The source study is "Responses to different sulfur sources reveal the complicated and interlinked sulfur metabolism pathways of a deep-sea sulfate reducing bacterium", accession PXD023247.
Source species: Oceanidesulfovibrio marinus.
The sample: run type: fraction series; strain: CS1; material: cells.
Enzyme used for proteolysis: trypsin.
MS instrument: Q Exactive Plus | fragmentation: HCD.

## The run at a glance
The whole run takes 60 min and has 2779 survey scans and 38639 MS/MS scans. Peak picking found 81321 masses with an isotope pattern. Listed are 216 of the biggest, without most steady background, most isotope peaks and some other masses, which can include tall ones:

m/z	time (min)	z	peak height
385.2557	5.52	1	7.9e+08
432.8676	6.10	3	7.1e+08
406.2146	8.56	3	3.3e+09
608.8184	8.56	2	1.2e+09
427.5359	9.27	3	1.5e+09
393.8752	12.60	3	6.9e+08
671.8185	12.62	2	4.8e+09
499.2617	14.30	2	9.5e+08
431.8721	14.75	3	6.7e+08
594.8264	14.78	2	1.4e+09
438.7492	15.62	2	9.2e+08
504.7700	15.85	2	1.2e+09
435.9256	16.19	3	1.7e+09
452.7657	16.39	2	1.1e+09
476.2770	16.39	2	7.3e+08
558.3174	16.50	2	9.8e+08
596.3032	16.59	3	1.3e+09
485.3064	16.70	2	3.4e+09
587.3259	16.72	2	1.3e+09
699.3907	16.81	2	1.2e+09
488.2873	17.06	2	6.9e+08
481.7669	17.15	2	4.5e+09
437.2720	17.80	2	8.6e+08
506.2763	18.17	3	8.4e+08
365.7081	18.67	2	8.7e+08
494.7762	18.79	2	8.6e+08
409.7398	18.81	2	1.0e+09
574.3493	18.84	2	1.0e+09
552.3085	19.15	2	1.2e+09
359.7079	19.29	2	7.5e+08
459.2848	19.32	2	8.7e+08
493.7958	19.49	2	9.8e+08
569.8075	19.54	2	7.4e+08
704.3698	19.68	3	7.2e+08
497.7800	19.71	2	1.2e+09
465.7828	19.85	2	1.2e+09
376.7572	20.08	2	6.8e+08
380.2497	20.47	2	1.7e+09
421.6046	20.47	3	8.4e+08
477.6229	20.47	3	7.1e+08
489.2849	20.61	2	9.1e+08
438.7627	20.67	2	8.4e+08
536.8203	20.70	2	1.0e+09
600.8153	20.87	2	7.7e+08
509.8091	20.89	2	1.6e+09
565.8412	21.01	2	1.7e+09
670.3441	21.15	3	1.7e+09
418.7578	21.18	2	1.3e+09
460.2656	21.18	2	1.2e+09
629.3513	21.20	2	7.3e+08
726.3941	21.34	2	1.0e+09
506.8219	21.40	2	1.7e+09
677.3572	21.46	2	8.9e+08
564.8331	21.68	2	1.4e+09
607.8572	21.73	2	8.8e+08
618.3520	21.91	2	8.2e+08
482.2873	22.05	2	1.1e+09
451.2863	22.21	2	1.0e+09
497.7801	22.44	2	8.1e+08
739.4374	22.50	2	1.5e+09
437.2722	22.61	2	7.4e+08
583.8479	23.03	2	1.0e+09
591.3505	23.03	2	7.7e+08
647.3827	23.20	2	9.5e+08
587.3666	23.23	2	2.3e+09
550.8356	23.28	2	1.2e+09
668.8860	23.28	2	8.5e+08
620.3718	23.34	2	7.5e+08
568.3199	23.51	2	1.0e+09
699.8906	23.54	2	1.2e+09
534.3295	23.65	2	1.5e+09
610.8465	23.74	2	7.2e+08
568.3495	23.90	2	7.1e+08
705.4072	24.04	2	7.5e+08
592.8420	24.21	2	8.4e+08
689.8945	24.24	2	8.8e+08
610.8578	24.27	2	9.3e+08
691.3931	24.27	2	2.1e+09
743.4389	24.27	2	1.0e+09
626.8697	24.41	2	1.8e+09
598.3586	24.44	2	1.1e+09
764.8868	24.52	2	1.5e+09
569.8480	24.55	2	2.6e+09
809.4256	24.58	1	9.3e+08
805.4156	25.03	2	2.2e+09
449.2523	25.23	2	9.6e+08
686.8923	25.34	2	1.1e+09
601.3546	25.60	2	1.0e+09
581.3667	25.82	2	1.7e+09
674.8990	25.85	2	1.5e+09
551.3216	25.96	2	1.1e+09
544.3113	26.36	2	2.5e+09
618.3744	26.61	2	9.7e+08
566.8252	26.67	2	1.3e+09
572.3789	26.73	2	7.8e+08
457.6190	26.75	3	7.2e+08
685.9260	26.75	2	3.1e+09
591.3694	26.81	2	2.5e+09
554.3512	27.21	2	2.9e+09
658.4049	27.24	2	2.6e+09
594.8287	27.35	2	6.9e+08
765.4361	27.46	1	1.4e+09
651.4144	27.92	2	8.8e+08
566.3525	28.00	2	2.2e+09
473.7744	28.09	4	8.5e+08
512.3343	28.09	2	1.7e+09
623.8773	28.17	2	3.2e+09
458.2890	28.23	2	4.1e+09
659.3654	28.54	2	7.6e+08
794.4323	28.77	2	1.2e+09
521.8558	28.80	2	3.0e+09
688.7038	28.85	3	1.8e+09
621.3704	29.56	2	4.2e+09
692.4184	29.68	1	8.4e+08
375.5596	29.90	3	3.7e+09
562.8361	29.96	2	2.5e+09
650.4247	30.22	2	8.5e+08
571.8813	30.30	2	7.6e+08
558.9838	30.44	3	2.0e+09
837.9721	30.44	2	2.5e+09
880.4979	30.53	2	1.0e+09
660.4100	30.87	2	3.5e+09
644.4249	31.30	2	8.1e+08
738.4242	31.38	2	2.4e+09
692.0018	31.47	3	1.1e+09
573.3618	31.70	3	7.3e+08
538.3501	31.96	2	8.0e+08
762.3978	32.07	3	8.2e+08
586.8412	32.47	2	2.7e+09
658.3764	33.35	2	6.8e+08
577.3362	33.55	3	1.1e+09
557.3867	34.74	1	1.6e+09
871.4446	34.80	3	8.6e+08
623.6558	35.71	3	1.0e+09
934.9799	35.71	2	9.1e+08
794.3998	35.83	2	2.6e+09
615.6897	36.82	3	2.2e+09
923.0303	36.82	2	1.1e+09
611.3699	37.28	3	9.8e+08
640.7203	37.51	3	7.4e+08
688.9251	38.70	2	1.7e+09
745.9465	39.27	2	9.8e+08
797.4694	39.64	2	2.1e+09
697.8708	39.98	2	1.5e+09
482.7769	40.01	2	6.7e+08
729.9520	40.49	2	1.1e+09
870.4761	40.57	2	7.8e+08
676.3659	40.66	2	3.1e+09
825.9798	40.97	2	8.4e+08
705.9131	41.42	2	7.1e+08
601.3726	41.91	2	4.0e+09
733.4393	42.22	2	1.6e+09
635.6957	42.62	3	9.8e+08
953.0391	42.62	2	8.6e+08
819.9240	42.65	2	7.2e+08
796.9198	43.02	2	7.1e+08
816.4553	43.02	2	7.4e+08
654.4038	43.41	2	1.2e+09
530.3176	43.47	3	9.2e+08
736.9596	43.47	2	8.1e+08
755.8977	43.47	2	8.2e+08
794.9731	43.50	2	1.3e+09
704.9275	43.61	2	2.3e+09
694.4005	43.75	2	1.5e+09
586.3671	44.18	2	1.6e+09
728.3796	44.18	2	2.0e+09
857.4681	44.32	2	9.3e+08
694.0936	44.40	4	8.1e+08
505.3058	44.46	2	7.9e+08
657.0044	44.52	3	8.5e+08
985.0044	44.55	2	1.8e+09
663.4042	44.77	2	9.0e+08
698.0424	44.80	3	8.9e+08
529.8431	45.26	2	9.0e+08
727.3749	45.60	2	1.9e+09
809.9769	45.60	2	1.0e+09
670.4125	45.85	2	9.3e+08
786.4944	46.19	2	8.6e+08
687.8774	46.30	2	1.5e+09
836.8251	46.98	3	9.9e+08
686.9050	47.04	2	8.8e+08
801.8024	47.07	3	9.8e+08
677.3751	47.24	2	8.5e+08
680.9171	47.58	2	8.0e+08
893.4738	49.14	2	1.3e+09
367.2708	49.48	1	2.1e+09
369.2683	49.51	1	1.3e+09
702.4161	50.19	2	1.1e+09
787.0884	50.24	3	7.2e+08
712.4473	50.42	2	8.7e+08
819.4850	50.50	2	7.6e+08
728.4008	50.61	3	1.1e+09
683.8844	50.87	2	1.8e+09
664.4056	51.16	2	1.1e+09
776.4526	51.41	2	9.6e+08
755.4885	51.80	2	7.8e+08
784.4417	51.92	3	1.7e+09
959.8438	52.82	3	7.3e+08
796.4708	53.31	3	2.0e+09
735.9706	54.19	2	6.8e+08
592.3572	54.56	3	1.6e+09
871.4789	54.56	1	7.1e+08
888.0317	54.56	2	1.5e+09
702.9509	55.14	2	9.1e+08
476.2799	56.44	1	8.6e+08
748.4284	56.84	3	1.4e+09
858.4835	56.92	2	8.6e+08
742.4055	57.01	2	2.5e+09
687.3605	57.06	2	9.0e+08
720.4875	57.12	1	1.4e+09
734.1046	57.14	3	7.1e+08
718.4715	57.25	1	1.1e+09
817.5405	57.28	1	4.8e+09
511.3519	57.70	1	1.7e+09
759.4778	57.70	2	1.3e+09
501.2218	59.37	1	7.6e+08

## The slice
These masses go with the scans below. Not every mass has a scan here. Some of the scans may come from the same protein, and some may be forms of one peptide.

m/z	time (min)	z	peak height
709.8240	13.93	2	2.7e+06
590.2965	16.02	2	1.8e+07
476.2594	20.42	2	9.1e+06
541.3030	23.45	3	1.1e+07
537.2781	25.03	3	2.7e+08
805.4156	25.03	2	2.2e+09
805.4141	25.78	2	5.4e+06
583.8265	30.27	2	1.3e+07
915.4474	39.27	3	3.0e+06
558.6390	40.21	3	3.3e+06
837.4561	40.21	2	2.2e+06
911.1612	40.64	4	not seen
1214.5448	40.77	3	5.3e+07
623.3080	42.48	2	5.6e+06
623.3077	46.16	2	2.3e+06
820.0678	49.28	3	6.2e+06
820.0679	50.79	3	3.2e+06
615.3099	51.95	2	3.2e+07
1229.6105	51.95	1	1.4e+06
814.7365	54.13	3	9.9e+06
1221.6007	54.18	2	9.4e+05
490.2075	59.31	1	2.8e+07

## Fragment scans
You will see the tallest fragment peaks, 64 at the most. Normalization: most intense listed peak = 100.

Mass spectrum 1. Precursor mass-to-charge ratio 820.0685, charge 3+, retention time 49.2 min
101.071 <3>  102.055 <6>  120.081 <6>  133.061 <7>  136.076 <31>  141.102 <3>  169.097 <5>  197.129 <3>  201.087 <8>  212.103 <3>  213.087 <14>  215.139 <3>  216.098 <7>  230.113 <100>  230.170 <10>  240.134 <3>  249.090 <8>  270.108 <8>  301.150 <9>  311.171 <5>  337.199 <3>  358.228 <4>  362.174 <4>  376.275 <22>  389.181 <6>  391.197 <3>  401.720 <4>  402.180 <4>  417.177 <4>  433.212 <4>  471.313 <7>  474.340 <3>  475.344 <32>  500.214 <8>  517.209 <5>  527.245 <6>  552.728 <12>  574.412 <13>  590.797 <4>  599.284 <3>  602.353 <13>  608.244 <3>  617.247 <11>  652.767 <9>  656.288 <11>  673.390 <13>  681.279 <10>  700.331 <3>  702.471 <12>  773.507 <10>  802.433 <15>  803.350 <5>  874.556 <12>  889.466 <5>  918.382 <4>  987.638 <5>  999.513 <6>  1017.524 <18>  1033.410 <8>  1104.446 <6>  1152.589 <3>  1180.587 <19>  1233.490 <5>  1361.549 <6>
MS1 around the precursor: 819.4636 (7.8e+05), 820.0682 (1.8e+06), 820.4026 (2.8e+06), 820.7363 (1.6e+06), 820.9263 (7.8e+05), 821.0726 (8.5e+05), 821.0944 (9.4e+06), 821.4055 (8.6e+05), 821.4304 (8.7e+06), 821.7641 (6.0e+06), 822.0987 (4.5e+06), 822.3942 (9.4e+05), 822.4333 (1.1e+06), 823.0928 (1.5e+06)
Matched peaks: 133.061 is y1; 230.113 is y2; 301.150 is y3; 358.228 is b1; 471.313 is b2; 602.353 is b3; 673.390 is b4; 802.433 is b5; 889.466 is b6; 1017.524 is b7; 1180.587 is b8; 212.103 is y2-18; 213.087 is y2-17; 999.513 is b7-18; 1152.589 is a8; 141.102 is int. AP-28; 169.097 is int. AP; 201.087 is int. AE; 216.098 is int. SQ; 249.090 is int. TM(ox); 270.108 is int. PDG; 362.174 is int. TM(ox)I; 389.181 is int. QYP; 417.177 is int. PDGF; 433.212 is int. TM(ox)IA; 101.071 is Imm-Q; 102.055 is Imm-E; 120.081 is Imm-F; 136.076 is Imm-Y; 230.170 is intact tag
ID: (tmt)-QLMAESQYPDGFTVTM(ox)IAPN (firm)

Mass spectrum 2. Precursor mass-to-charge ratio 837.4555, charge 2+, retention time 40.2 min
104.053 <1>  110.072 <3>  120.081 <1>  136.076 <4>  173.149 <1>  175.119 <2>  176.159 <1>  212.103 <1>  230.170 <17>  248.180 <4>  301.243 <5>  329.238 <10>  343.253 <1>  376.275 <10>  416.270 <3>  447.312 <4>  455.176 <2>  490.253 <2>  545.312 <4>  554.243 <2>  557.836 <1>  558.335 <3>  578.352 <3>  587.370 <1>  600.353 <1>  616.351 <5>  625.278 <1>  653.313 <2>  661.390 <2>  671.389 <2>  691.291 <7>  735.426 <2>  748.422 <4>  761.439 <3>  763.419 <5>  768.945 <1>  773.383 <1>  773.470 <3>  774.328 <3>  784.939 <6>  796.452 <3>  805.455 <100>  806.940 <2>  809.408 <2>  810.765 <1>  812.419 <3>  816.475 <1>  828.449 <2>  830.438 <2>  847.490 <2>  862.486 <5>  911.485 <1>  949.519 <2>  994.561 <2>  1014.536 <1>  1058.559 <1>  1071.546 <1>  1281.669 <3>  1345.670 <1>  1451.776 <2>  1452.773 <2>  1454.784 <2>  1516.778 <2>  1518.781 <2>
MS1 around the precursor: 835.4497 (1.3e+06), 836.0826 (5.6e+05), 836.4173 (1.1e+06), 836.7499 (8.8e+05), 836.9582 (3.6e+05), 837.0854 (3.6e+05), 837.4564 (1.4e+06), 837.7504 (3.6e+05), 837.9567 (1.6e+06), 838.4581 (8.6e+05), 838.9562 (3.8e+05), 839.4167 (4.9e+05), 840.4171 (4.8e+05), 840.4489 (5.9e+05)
Matched peaks: 376.275 is y1; 447.312 is y2; 578.352 is y3; 812.419 is y5; 911.485 is y6; 1058.559 is y7; 1345.670 is y10; 329.238 is b1; 416.270 is b2; 545.312 is b3; 616.351 is b4; 763.419 is b5; 862.486 is b6; 949.519 is b7; 661.390 is y4-64; 748.422 is y5-64; 847.490 is y6-64; 994.561 is y7-64; 1281.669 is y10-64; 301.243 is a1; 735.426 is a5; 805.455 is precursor-64(2+); 828.449 is precursor-18(2+); 104.053 is Imm-M; 120.081 is Imm-F; 230.170 is intact tag
ID: (tmt)-VSEAFVSM(ox)MAK(tmt) (good)

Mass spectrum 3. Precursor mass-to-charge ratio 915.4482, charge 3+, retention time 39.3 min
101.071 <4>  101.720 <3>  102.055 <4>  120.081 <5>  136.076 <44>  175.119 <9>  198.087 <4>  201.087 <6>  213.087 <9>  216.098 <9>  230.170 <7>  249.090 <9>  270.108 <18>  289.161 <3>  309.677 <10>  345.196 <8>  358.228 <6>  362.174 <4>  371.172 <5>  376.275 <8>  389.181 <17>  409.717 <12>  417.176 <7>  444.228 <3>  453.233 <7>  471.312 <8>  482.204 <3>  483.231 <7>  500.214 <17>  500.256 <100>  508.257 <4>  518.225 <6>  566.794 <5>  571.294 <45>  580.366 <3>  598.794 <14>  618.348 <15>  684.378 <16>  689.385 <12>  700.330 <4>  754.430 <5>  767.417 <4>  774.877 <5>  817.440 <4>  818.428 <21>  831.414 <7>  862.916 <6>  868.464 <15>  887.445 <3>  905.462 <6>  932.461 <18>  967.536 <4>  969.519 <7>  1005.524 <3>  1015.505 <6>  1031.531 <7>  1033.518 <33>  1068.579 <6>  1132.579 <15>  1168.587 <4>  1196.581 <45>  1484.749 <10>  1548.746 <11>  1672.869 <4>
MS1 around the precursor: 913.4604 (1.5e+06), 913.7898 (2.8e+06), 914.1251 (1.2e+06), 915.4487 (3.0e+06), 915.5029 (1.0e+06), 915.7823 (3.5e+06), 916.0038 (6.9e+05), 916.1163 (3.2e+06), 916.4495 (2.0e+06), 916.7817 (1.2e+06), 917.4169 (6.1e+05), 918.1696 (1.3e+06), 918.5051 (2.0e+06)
Matched peaks: 175.119 is y1; 289.161 is y2; 500.256 is y4; 571.294 is y5; 684.378 is y6; 831.414 is y7; 932.461 is y8; 1031.531 is y9; 1132.579 is y10; 566.794 is y10(2+); 1548.746 is y14; 774.877 is y14(2+); 358.228 is b1; 471.312 is b2; 618.348 is b3; 689.385 is b4; 818.428 is b5; 905.462 is b6; 1033.518 is b7; 1196.581 is b8; 483.231 is y4-17; 767.417 is y7-64; 868.464 is y8-64; 967.536 is y9-64; 1068.579 is y10-64; 1484.749 is y14-64; 754.430 is b5-64; 887.445 is b6-18; 969.519 is b7-64; 1015.505 is b7-18; 1005.524 is a7; 1168.587 is a8; 198.087 is int. SQ-18; 201.087 is int. AE; 213.087 is int. PD; 216.098 is int. SQ; 249.090 is int. TM(ox); 270.108 is int. PDG; 362.174 is int. TM(ox)I; 389.181 is int. QYP; 417.176 is int. PDGF; 518.225 is int. PDGFT; 101.071 is Imm-Q; 102.055 is Imm-E; 120.081 is Imm-F; 136.076 is Imm-Y; 230.170 is intact tag
ID: (tmt)-QLM(ox)AESQYPDGFTVTM(ox)IAPNNR (firm)

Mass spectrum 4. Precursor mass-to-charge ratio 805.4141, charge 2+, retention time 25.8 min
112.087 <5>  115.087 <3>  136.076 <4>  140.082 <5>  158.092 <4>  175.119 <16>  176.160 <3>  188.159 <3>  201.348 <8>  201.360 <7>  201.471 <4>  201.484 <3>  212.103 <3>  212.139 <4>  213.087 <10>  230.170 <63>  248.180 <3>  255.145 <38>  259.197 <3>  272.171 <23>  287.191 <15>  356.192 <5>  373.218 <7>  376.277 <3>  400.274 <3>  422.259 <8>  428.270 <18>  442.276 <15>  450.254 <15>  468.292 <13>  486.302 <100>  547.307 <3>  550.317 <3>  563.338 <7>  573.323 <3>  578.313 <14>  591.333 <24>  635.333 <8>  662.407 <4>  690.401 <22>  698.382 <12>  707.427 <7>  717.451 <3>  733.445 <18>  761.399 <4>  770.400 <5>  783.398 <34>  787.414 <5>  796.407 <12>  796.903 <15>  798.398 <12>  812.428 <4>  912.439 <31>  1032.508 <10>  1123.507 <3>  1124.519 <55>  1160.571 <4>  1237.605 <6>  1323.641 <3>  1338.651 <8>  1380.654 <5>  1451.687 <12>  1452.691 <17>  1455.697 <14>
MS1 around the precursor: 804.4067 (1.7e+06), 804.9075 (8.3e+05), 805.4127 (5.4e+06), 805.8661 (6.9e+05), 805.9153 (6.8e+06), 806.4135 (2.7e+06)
Matched peaks: 175.119 is y1; 272.171 is y2; 373.218 is y3; 486.302 is y4; 698.382 is y6; 812.428 is y7; 1032.508 is y9; 1160.571 is y10; 1323.641 is y11; 287.191 is b1; 450.254 is b2; 578.313 is b3; 635.333 is b4; 798.398 is b5; 912.439 is b6; 1124.519 is b8; 1237.605 is b9; 1338.651 is b10; 158.092 is y1-17; 255.145 is y2-17; 356.192 is y3-17; 468.292 is y4-18; 259.197 is a1; 422.259 is a2; 550.317 is a3; 770.400 is a5; 796.407 is precursor-18(2+); 796.903 is precursor-17(2+); 212.103 is int. NP; 213.087 is int. PD; 112.087 is Imm-R-17; 136.076 is Imm-Y; 230.170 is intact tag
ID: (tmt)-GYQGYNPDLTPR (firm)

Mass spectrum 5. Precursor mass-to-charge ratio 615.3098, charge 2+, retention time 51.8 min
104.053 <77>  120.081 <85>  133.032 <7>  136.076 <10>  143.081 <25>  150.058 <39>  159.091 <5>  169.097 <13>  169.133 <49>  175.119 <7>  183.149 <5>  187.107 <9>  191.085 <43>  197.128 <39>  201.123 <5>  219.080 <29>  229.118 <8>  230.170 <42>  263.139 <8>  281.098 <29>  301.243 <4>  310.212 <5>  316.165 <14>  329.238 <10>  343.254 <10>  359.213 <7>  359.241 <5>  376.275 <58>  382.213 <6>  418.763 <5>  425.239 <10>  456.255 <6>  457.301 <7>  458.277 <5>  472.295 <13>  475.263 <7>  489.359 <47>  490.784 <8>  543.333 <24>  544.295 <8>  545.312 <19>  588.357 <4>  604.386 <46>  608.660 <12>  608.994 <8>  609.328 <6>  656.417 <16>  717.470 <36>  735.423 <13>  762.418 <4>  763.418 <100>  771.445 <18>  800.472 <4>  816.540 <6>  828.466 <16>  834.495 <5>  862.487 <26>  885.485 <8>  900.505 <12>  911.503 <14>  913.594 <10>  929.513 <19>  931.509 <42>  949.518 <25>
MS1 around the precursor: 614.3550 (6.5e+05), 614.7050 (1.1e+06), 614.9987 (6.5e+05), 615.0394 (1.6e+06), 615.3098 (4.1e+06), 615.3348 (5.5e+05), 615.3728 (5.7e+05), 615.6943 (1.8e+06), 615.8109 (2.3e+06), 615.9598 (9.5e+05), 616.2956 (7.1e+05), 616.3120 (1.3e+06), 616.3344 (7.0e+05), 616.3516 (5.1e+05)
Against scan 2, this peptide measures about 444.29 Da lighter. Recurring here: scan 2's b1, b3, b5, b6 and b7.
Matched peaks: 150.058 is y1; 281.098 is y2; 329.238 is b1; 545.312 is b3; 763.418 is b5; 862.487 is b6; 949.518 is b7; 931.509 is b7-18; 301.243 is a1; 735.423 is a5; 834.495 is a6; 104.053 is Imm-M; 120.081 is Imm-F; 230.170 is intact tag
ID: (tmt)-VSEAFVSMM (firm)

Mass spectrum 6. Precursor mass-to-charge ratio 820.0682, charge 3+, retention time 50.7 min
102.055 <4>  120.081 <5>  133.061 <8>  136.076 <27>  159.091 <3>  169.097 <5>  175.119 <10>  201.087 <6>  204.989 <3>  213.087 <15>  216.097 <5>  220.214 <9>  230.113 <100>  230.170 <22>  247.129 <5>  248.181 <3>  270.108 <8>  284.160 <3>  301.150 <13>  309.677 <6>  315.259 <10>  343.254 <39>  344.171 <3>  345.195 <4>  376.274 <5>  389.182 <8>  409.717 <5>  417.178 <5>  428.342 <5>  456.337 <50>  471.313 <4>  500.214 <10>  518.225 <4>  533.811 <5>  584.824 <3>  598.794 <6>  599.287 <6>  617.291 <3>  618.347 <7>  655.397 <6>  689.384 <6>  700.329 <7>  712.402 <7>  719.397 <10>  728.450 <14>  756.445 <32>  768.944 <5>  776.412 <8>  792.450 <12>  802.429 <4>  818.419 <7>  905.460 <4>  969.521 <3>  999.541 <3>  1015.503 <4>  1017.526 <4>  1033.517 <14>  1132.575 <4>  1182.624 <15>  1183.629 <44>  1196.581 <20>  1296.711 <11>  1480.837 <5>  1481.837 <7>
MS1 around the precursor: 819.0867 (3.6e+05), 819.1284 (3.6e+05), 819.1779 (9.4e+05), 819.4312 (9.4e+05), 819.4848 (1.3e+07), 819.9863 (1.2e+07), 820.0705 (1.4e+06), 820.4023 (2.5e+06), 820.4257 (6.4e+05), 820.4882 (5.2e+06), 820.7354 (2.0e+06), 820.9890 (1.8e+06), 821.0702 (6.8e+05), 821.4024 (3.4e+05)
Same precursor as scan 1, but 2 min later. A modification may sit on another residue here, which would move the fragments between the two sites. Shared peaks include scan 1's b2, y1, y2 and y3.
Matched peaks: 133.061 is y1; 230.113 is y2; 301.150 is y3; 471.313 is b2; 618.347 is b3; 689.384 is b4; 818.419 is b5; 905.460 is b6; 1033.517 is b7; 1196.581 is b8; 213.087 is y2-17; 969.521 is b7-64; 1015.503 is b7-18; 1132.575 is b8-64; 270.108 is int. PDG; 389.182 is int. QYP; 417.178 is int. PDGF; 518.225 is int. PDGFT; 617.291 is int. PDGFTV; 102.055 is Imm-E; 120.081 is Imm-F; 136.076 is Imm-Y; 230.170 is intact tag
ID: (tmt)-QLM(ox)AESQYPDGFTVTMIAPN (good)

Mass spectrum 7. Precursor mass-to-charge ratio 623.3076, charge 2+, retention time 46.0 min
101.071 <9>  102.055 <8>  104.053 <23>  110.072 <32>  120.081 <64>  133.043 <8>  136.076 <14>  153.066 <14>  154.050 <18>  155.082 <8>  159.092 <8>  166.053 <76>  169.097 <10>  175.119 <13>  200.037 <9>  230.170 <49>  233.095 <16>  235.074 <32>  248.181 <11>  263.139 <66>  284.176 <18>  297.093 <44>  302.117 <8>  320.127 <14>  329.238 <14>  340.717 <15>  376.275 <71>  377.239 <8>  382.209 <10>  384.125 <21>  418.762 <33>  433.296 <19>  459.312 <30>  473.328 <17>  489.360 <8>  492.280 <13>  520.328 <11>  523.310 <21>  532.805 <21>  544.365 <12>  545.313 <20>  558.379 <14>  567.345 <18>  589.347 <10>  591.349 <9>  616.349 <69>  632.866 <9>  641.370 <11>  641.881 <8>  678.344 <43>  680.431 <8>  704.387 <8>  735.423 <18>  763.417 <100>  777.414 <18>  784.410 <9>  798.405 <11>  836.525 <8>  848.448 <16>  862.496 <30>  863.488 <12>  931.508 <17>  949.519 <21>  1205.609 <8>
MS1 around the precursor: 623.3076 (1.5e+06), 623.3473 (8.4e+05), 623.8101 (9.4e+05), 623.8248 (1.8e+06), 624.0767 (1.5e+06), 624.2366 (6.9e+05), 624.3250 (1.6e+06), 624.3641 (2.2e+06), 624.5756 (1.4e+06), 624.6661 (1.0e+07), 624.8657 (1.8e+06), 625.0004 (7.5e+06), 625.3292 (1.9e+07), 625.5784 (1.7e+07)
Against scan 5, the neutral mass is about 16.00 Da heavier. Recurring here: scan 5's b1, b3, b5 and b7. Shifted by that mass: scan 5's y1 to 166.053, y2 to 297.093.
Matched peaks: 166.053 is y1; 297.093 is y2; 384.125 is y3; 329.238 is b1; 545.313 is b3; 616.349 is b4; 763.417 is b5; 949.519 is b7; 233.095 is y2-64; 320.127 is y3-64; 931.508 is b7-18; 735.423 is a5; 102.055 is Imm-E; 104.053 is Imm-M; 120.081 is Imm-F; 230.170 is intact tag
ID: (tmt)-VSEAFVSMM(ox) (firm)

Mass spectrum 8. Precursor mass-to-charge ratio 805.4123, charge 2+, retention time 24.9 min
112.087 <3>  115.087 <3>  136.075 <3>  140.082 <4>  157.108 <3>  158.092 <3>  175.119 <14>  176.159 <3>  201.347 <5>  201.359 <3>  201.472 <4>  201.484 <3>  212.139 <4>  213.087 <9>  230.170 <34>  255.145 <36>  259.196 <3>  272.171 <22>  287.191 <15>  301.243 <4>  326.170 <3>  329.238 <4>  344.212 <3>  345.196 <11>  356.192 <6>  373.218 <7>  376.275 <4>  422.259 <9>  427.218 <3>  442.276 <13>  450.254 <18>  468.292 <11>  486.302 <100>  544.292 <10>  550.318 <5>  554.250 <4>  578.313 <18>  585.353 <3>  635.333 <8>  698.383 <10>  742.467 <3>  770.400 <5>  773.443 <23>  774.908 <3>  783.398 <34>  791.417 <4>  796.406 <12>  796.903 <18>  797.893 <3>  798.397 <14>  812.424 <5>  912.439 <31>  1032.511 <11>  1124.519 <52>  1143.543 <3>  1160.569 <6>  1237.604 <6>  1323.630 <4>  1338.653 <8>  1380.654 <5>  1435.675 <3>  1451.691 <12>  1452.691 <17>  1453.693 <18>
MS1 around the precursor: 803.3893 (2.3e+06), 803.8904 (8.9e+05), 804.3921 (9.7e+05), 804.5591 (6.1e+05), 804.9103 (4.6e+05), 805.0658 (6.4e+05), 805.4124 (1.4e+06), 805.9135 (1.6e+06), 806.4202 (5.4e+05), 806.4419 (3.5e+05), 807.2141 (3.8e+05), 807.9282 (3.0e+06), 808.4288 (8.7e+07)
The same precursor as scan 4. Shared peaks include that scan's y2, y3, y4, y6, y7, y9, y10 and y11.
Matched peaks: 175.119 is y1; 272.171 is y2; 373.218 is y3; 486.302 is y4; 698.383 is y6; 812.424 is y7; 1032.511 is y9; 1160.569 is y10; 1323.630 is y11; 287.191 is b1; 450.254 is b2; 578.313 is b3; 635.333 is b4; 798.397 is b5; 912.439 is b6; 1124.519 is b8; 1237.604 is b9; 1338.653 is b10; 157.108 is y1-18; 158.092 is y1-17; 255.145 is y2-17; 356.192 is y3-17; 468.292 is y4-18; 1143.543 is y10-17; 259.196 is a1; 422.259 is a2; 550.318 is a3; 770.400 is a5; 796.406 is precursor-18(2+); 796.903 is precursor-17(2+); 213.087 is int. PD; 326.170 is int. PDL; 427.218 is int. PDLT; 112.087 is Imm-R-17; 136.075 is Imm-Y; 230.170 is intact tag
ID: (tmt)-GYQGYNPDLTPR (firm)

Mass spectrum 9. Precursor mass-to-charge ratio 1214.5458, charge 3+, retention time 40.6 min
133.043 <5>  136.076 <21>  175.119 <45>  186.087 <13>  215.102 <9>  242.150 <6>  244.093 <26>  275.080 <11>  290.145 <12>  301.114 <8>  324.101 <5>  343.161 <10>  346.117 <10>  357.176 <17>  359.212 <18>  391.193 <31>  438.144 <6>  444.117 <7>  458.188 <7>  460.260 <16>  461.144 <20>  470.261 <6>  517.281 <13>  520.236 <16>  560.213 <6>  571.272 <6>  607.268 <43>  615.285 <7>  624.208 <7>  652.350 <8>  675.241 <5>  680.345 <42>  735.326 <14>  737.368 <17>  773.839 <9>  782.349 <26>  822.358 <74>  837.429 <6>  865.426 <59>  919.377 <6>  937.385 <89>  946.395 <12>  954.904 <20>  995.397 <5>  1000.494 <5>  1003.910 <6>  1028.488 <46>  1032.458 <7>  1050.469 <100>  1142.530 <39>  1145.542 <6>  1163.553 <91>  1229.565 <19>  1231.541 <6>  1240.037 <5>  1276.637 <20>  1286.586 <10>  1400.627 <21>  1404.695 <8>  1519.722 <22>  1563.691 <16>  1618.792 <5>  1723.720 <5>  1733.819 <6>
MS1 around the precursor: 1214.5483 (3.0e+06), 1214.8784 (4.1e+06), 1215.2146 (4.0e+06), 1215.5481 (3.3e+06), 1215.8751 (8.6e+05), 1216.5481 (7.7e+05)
Matched peaks: 175.119 is y1; 290.145 is y2; 391.193 is y3; 520.236 is y4; 607.268 is y5; 735.326 is y6; 822.358 is y7; 937.385 is y8; 1050.469 is y9; 1163.553 is y10; 1276.637 is y11; 1404.695 is y12; 1519.722 is y13; 1618.792 is y14; 1733.819 is y15; 359.212 is b1; 460.260 is b2; 517.281 is b3; 680.345 is b4; 737.368 is b5; 865.426 is b6; 1028.488 is b7; 1142.530 is b8; 1229.565 is b9; 1286.586 is b10; 1400.627 is b11; 1563.691 is b12; 1723.720 is b13; 919.377 is y8-18; 1032.458 is y9-18; 1145.542 is y10-18; 652.350 is a4; 837.429 is a6; 1000.494 is a7; 186.087 is int. GQ; 215.102 is int. DV; 242.150 is int. QI; 244.093 is int. DQ; 275.080 is int. C(cam)N; 301.114 is int. NAD; 324.101 is int. YC(cam); 343.161 is int. VDQ; 346.117 is int. C(cam)NA; 357.176 is int. DQI; 438.144 is int. NYC(cam); 458.188 is int. DVDQ; 461.144 is int. C(cam)NAD; 470.261 is int. DQII; 133.043 is Imm-C(cam); 136.076 is Imm-Y
ID: (tmt)-ETGYGQYNSGNYC(cam)NADVDQIILDSQSETDR (firm)

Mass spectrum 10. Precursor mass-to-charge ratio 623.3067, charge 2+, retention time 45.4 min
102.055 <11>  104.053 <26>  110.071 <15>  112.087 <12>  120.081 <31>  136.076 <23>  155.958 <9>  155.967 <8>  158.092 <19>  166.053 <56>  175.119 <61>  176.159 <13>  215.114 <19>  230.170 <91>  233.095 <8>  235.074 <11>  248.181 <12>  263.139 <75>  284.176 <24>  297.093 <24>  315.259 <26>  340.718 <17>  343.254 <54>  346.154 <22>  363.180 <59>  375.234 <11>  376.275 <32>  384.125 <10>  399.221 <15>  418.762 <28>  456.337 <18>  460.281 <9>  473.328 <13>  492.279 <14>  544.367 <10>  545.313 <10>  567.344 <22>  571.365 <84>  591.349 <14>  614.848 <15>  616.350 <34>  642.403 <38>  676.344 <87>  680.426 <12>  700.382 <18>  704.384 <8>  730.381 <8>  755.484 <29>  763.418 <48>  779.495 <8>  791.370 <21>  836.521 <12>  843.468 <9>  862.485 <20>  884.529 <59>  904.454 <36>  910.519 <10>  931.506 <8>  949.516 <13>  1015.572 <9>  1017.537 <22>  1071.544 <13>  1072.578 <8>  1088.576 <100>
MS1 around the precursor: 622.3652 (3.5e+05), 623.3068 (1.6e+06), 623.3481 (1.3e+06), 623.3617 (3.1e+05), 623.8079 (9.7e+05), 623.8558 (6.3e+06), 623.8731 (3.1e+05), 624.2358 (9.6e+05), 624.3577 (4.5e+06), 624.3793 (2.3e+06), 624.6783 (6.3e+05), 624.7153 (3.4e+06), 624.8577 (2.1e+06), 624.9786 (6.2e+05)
Same precursor as scan 7. Recurring here: scan 7's b3, b4, b5, b7, y1, y2 and y3.
Matched peaks: 166.053 is y1; 297.093 is y2; 384.125 is y3; 545.313 is b3; 616.350 is b4; 763.418 is b5; 862.485 is b6; 949.516 is b7; 233.095 is y2-64; 931.506 is b7-18; 102.055 is Imm-E; 104.053 is Imm-M; 120.081 is Imm-F; 230.170 is intact tag
ID: (tmt)-VSEAFVSMM(ox) (firm)

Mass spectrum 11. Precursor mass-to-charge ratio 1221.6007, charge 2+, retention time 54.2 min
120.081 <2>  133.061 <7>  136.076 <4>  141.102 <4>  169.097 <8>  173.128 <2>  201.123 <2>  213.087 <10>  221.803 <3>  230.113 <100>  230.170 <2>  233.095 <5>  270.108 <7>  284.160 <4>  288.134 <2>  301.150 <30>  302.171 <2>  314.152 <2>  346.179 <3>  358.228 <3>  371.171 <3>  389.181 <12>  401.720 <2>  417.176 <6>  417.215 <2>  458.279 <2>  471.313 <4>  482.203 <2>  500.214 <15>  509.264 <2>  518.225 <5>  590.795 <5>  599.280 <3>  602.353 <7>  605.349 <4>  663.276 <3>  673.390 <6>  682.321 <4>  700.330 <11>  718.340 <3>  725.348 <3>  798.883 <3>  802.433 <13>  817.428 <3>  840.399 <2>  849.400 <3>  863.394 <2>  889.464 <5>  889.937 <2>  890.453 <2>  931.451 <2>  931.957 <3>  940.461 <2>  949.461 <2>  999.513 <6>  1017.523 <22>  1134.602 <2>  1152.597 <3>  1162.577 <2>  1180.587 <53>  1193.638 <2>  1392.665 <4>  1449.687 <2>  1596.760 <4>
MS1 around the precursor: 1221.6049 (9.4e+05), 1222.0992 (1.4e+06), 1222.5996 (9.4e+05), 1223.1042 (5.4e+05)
Compared with scan 6, the neutral mass is about 16.00 Da lighter. The peaks in common include scan 6's b2, y1, y2 and y3. Moved by the same mass: that scan's b3 to 602.353, b4 to 673.390, b5 to 802.433, b6 to 889.464, b7 to 1017.523.
Matched peaks: 133.061 is y1; 230.113 is y2; 301.150 is y3; 358.228 is b1; 471.313 is b2; 602.353 is b3; 673.390 is b4; 802.433 is b5; 889.464 is b6; 1017.523 is b7; 1180.587 is b8; 1392.665 is b10; 1449.687 is b11; 1596.760 is b12; 213.087 is y2-17; 999.513 is b7-18; 1162.577 is b8-18; 1152.597 is a8; 141.102 is int. AP-28; 169.097 is int. AP; 173.128 is int. TV-28; 201.123 is int. TV; 233.095 is int. TM; 270.108 is int. PDG; 284.160 is int. TVT-18; 302.171 is int. TVT; 346.179 is int. TMI; 389.181 is int. QYP; 417.176 is int. PDGF; 417.215 is int. TMIA; 518.225 is int. PDGFT; 120.081 is Imm-F; 136.076 is Imm-Y; 230.170 is intact tag
ID: (tmt)-QLMAESQYPDGFTVTMIAPN (firm)

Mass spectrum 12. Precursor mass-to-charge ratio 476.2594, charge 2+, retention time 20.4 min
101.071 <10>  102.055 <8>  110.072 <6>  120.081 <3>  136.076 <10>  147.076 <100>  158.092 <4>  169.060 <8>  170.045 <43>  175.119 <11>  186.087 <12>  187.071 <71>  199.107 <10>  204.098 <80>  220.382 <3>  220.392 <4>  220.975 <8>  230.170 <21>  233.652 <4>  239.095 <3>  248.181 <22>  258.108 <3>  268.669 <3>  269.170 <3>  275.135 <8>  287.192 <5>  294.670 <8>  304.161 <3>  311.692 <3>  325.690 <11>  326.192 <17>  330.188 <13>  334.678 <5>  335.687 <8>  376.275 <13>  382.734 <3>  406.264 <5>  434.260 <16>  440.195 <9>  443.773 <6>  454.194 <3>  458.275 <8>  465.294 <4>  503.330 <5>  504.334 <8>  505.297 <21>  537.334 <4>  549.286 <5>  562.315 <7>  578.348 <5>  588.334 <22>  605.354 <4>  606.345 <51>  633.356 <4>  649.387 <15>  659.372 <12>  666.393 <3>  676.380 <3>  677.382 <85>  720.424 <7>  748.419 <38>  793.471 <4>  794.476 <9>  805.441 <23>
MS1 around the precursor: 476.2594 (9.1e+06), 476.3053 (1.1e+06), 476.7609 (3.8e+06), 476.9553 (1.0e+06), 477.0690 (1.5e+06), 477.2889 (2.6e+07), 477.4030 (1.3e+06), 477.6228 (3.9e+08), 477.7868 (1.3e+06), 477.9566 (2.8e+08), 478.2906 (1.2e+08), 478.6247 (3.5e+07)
Matched peaks: 147.076 is y1; 204.098 is y2; 275.135 is y3; 287.192 is b1; 434.260 is b2; 505.297 is b3; 606.345 is b4; 677.382 is b5; 748.419 is b6; 805.441 is b7; 186.087 is y2-18; 187.071 is y2-17; 258.108 is y3-17; 588.334 is b4-18; 659.372 is b5-18; 406.264 is a2; 578.348 is a4; 649.387 is a5; 720.424 is a6; 101.071 is Imm-Q; 120.081 is Imm-F; 230.170 is intact tag
ID: (tmt)-GFATAAGQ (firm)

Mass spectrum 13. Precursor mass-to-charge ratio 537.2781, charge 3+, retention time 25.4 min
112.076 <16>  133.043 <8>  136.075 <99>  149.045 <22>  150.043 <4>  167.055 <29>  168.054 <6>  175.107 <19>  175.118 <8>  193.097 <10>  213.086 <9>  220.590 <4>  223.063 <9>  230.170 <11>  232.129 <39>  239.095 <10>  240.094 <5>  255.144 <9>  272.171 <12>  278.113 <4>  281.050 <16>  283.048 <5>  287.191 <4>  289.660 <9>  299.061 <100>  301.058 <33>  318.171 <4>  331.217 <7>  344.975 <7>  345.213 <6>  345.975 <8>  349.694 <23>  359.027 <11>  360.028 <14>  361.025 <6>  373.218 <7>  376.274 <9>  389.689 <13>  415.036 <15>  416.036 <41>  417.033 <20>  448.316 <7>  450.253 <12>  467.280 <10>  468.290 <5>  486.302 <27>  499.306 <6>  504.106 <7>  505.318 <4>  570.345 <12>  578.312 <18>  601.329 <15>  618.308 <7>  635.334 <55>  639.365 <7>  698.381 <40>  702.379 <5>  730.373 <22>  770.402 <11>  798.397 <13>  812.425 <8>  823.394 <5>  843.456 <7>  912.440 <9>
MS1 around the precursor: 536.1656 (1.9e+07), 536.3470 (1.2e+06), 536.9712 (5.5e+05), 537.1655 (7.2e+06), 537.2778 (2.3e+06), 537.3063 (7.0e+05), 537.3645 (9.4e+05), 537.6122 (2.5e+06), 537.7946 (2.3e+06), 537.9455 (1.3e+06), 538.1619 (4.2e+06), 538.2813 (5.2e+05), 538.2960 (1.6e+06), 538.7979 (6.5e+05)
Same neutral mass as scan 4, at another charge and at about the same time. Recurring here: that scan's b5, b6, y1, y2, y3, y4, y6 and y7.
Matched peaks: 175.118 is y1; 272.171 is y2; 373.218 is y3; 486.302 is y4; 601.329 is y5; 698.381 is y6; 349.694 is y6(2+); 812.425 is y7; 287.191 is b1; 450.253 is b2; 578.312 is b3; 635.334 is b4; 798.397 is b5; 912.440 is b6; 255.144 is y2-17; 468.290 is y4-18; 618.308 is b4-17; 770.402 is a5; 136.075 is Imm-Y; 230.170 is intact tag
ID: (tmt)-GYQGYNPDLTPR (firm)

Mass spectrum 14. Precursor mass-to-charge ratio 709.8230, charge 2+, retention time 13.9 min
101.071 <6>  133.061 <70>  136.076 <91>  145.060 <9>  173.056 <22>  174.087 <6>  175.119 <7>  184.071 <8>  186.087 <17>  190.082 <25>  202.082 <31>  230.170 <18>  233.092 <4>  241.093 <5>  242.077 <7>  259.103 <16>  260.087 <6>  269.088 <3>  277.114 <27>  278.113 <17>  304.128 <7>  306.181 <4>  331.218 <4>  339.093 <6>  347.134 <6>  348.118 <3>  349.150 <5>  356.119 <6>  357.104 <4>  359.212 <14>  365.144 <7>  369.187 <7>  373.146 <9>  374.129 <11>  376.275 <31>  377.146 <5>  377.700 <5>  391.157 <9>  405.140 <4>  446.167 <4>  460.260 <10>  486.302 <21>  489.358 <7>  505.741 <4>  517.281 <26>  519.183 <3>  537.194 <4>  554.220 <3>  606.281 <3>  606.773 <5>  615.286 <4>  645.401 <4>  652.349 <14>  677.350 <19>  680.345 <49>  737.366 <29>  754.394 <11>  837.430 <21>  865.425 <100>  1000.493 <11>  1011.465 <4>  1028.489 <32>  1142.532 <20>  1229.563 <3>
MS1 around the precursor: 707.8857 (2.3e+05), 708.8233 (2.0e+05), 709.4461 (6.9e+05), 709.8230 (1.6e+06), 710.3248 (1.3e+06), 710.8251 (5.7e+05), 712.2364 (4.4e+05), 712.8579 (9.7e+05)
Relative to scan 9, the neutral mass is about 2222.98 Da lighter. Shared peaks include scan 9's b2, b3, b4, b5, b6, b7, b8 and b9.
Matched peaks: 133.061 is y1; 190.082 is y2; 277.114 is y3; 391.157 is y4; 554.220 is y5; 359.212 is b1; 460.260 is b2; 517.281 is b3; 680.345 is b4; 737.366 is b5; 865.425 is b6; 1028.489 is b7; 1142.532 is b8; 1229.563 is b9; 173.056 is y2-17; 259.103 is y3-18; 260.087 is y3-17; 373.146 is y4-18; 374.129 is y4-17; 537.194 is y5-17; 1011.465 is b7-17; 331.218 is a1; 652.349 is a4; 837.430 is a6; 1000.493 is a7; 145.060 is int. SG; 174.087 is int. NS-28; 184.071 is int. NS-18; 186.087 is int. GQ; 202.082 is int. NS; 278.113 is int. YN; 347.134 is int. YNS-18; 349.150 is int. YGQ; 365.144 is int. YNS; 101.071 is Imm-Q; 136.076 is Imm-Y; 230.170 is intact tag
ID: (tmt)-ETGYGQYNSGN (firm)

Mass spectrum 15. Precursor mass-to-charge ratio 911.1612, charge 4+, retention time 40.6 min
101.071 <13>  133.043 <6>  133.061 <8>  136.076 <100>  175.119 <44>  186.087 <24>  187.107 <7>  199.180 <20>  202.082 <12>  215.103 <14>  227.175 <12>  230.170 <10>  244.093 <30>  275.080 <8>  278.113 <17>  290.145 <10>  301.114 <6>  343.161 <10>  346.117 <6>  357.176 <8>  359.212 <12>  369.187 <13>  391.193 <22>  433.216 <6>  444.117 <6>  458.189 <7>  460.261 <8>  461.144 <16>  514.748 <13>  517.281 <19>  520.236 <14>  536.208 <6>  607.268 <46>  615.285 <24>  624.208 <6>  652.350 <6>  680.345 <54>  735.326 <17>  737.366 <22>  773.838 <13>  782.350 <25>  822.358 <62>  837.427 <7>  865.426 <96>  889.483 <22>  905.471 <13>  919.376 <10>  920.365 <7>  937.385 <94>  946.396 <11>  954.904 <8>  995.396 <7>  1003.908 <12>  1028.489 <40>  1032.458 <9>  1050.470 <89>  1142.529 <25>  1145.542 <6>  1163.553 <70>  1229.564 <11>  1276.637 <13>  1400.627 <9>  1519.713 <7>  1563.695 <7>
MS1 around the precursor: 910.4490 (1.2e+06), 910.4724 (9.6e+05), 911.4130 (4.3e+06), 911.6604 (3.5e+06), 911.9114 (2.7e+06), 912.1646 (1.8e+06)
The same neutral mass as scan 9, at another charge and at about the same time. Recurring here: that scan's y5, y6, y7, y8, y9, y10, y11 and y13.
Matched peaks: 175.119 is y1; 290.145 is y2; 391.193 is y3; 520.236 is y4; 607.268 is y5; 735.326 is y6; 822.358 is y7; 937.385 is y8; 1050.470 is y9; 1163.553 is y10; 1276.637 is y11; 1519.713 is y13; 359.212 is b1; 460.261 is b2; 517.281 is b3; 680.345 is b4; 737.366 is b5; 865.426 is b6; 1028.489 is b7; 1142.529 is b8; 1229.564 is b9; 1400.627 is b11; 1563.695 is b12; 919.376 is y8-18; 920.365 is y8-17; 1032.458 is y9-18; 1145.542 is y10-18; 652.350 is a4; 837.427 is a6; 186.087 is int. GQ; 187.107 is int. DV-28; 199.180 is int. II-28; 202.082 is int. NS; 215.103 is int. DV; 227.175 is int. II; 244.093 is int. DQ; 275.080 is int. C(cam)N; 278.113 is int. YN; 301.114 is int. NAD; 343.161 is int. VDQ; 346.117 is int. C(cam)NA; 357.176 is int. DQI; 458.189 is int. DVDQ; 461.144 is int. C(cam)NAD; 101.071 is Imm-Q; 133.043 is Imm-C(cam); 136.076 is Imm-Y; 230.170 is intact tag
ID: (tmt)-ETGYGQYNSGNYC(cam)NADVDQIILDSQSETDR (firm)

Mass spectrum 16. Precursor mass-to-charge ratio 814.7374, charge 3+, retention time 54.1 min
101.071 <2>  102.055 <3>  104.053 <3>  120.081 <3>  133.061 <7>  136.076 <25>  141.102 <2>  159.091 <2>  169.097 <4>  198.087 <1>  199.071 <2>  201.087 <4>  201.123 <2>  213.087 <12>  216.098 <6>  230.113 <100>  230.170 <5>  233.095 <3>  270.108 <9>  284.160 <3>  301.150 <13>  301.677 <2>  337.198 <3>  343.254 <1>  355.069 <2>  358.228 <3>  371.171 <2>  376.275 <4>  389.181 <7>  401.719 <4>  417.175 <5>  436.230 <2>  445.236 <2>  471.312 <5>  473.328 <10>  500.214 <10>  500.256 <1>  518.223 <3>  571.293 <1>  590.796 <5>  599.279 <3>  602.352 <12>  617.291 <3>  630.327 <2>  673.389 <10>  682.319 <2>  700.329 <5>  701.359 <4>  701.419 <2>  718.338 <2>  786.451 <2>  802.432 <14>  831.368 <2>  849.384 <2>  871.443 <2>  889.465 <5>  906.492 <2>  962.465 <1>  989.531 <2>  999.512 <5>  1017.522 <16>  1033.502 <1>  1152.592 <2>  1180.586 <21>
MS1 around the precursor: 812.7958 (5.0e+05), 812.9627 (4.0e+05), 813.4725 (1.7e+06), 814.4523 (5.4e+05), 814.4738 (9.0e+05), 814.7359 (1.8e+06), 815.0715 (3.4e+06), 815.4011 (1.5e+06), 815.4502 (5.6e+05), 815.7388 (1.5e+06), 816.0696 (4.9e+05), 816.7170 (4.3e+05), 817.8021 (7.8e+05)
Same neutral mass as scan 11, at another charge and at about the same time. Shared peaks include scan 11's b4, b5, b6, b7, b8, y1, y2 and y3.
Matched peaks: 133.061 is y1; 230.113 is y2; 301.150 is y3; 358.228 is b1; 471.312 is b2; 602.352 is b3; 673.389 is b4; 802.432 is b5; 889.465 is b6; 1017.522 is b7; 1180.586 is b8; 213.087 is y2-17; 1033.502 is y10-17; 999.512 is b7-18; 989.531 is a7; 1152.592 is a8; 141.102 is int. AP-28; 169.097 is int. AP; 198.087 is int. SQ-18; 201.087 is int. AE; 201.123 is int. TV; 216.098 is int. SQ; 233.095 is int. TM; 270.108 is int. PDG; 389.181 is int. QYP; 417.175 is int. PDGF; 518.223 is int. PDGFT; 617.291 is int. PDGFTV; 101.071 is Imm-Q; 102.055 is Imm-E; 104.053 is Imm-M; 120.081 is Imm-F; 136.076 is Imm-Y; 230.170 is intact tag
ID: (tmt)-QLMAESQYPDGFTVTMIAPN (firm)

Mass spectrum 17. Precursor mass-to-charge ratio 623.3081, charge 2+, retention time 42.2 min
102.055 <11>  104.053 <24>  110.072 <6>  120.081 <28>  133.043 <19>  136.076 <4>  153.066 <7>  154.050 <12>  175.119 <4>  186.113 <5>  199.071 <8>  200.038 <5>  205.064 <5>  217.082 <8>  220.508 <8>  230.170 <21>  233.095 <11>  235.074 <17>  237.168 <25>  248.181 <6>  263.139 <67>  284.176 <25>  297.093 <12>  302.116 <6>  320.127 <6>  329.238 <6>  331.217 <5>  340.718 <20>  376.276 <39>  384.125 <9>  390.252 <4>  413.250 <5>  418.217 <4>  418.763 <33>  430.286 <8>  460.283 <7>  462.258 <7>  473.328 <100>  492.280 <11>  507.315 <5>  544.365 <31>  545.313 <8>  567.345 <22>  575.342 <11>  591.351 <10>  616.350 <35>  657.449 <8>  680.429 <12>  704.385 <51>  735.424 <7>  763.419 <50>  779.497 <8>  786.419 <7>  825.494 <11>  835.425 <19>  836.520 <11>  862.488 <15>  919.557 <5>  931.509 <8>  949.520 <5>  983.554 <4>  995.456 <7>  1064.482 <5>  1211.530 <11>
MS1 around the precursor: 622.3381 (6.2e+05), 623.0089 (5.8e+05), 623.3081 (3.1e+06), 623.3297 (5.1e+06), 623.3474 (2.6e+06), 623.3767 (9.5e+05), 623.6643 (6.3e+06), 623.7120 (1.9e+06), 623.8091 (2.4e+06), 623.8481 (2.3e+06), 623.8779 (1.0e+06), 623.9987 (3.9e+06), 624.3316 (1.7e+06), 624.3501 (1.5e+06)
The same precursor as scan 7, but 4 min earlier. A modification may sit on another residue here, which would move the fragments between the two sites. The peaks in common include that scan's b1, b3, b4, b5, b7, y2 and y3.
Matched peaks: 297.093 is y2; 384.125 is y3; 329.238 is b1; 545.313 is b3; 616.350 is b4; 763.419 is b5; 862.488 is b6; 949.520 is b7; 233.095 is y2-64; 320.127 is y3-64; 931.509 is b7-18; 735.424 is a5; 102.055 is Imm-E; 104.053 is Imm-M; 120.081 is Imm-F; 230.170 is intact tag
ID: (tmt)-VSEAFVSM(ox)M (fair); else (tmt)-VSEAFVSMM(ox) (speculative)
The site of the modification is ambiguous.

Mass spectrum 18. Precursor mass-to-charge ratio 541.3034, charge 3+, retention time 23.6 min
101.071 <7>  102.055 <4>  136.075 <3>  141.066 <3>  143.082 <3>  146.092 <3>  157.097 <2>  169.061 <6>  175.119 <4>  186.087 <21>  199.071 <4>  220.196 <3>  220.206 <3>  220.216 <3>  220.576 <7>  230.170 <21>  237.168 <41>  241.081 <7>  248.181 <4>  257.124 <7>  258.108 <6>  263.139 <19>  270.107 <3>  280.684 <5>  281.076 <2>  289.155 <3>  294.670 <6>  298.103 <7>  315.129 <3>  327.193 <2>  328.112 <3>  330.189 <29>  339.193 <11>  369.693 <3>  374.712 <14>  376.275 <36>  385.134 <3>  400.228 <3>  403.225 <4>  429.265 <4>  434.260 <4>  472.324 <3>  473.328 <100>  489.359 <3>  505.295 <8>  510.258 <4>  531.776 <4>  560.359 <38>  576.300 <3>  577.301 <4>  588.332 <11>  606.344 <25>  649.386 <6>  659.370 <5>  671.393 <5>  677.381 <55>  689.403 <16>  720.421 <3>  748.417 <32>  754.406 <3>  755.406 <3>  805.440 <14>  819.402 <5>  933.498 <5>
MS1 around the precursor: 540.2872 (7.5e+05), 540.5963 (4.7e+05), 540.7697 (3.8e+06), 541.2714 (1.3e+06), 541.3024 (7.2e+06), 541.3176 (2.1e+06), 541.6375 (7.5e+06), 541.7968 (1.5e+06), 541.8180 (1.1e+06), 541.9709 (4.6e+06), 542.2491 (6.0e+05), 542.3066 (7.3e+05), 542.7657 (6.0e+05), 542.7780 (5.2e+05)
Against scan 12, the neutral mass is about 670.38 Da heavier. Shared peaks include that scan's b2, b3, b4, b5, b6 and b7.
Matched peaks: 376.275 is y1; 473.328 is y2; 237.168 is y2(2+); 560.359 is y3; 280.684 is y3(2+); 689.403 is y4; 434.260 is b2; 505.295 is b3; 606.344 is b4; 677.381 is b5; 748.417 is b6; 805.440 is b7; 933.498 is b8; 671.393 is y4-18; 400.228 is y5-18(2+); 588.332 is b4-18; 659.370 is b5-18; 649.386 is a5; 720.421 is a6; 143.082 is int. AA; 186.087 is int. GQ; 257.124 is int. AGQ; 258.108 is int. QQ(deam); 315.129 is int. GQQ(deam); 101.071 is Imm-Q; 230.170 is intact tag
ID: (tmt)-GFATAAGQQ(deam)SPK(tmt) (firm)

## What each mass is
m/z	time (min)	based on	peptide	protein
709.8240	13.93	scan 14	(tmt)-ETGYGQYNSGN	ABC transporter substrate-binding protein (A0A6P1ZEQ2)
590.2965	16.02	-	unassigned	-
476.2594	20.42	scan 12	(tmt)-GFATAAGQ	ABC transporter substrate-binding protein (A0A6P1ZEQ2)
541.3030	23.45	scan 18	(tmt)-GFATAAGQQ(deam)SPK(tmt)	ABC transporter substrate-binding protein (A0A6P1ZEQ2)
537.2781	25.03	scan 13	(tmt)-GYQGYNPDLTPR	ABC transporter substrate-binding protein (A0A6P1ZEQ2)
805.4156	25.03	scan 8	(tmt)-GYQGYNPDLTPR	ABC transporter substrate-binding protein (A0A6P1ZEQ2)
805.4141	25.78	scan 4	(tmt)-GYQGYNPDLTPR	ABC transporter substrate-binding protein (A0A6P1ZEQ2)
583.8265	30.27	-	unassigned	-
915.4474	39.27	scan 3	(tmt)-QLM(ox)AESQYPDGFTVTM(ox)IAPNNR	ABC transporter substrate-binding protein (A0A6P1ZEQ2)
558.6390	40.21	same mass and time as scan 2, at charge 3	(tmt)-VSEAFVSM(ox)MAK(tmt)	ABC transporter substrate-binding protein (A0A6P1ZEQ2)
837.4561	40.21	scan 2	(tmt)-VSEAFVSM(ox)MAK(tmt)	ABC transporter substrate-binding protein (A0A6P1ZEQ2)
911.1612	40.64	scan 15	(tmt)-ETGYGQYNSGNYC(cam)NADVDQIILDSQSETDR	ABC transporter substrate-binding protein (A0A6P1ZEQ2)
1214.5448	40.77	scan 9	(tmt)-ETGYGQYNSGNYC(cam)NADVDQIILDSQSETDR	ABC transporter substrate-binding protein (A0A6P1ZEQ2)
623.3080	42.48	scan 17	(tmt)-VSEAFVSM(ox)M (site uncertain)	ABC transporter substrate-binding protein (A0A6P1ZEQ2)
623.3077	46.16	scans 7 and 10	(tmt)-VSEAFVSMM(ox)	ABC transporter substrate-binding protein (A0A6P1ZEQ2)
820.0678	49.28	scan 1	(tmt)-QLMAESQYPDGFTVTM(ox)IAPN	ABC transporter substrate-binding protein (A0A6P1ZEQ2)
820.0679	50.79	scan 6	(tmt)-QLM(ox)AESQYPDGFTVTMIAPN	ABC transporter substrate-binding protein (A0A6P1ZEQ2)
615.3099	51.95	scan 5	(tmt)-VSEAFVSMM	ABC transporter substrate-binding protein (A0A6P1ZEQ2)
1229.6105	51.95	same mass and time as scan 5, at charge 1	(tmt)-VSEAFVSMM	ABC transporter substrate-binding protein (A0A6P1ZEQ2)
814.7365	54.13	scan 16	(tmt)-QLMAESQYPDGFTVTMIAPN	ABC transporter substrate-binding protein (A0A6P1ZEQ2)
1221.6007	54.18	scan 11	(tmt)-QLMAESQYPDGFTVTMIAPN	ABC transporter substrate-binding protein (A0A6P1ZEQ2)
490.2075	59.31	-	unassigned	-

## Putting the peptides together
- Scans 1, 2, 3, 4, 5, 6, 7, 8, 9, 10, 11, 12, 13, 14, 15, 16, 17 and 18: 9 peptides of ABC transporter substrate-binding protein (DQK91_19555, A0A6P1ZEQ2). These scans cover residues 310-333, 341-362, 369-379 and 431-460 of its 516 residues.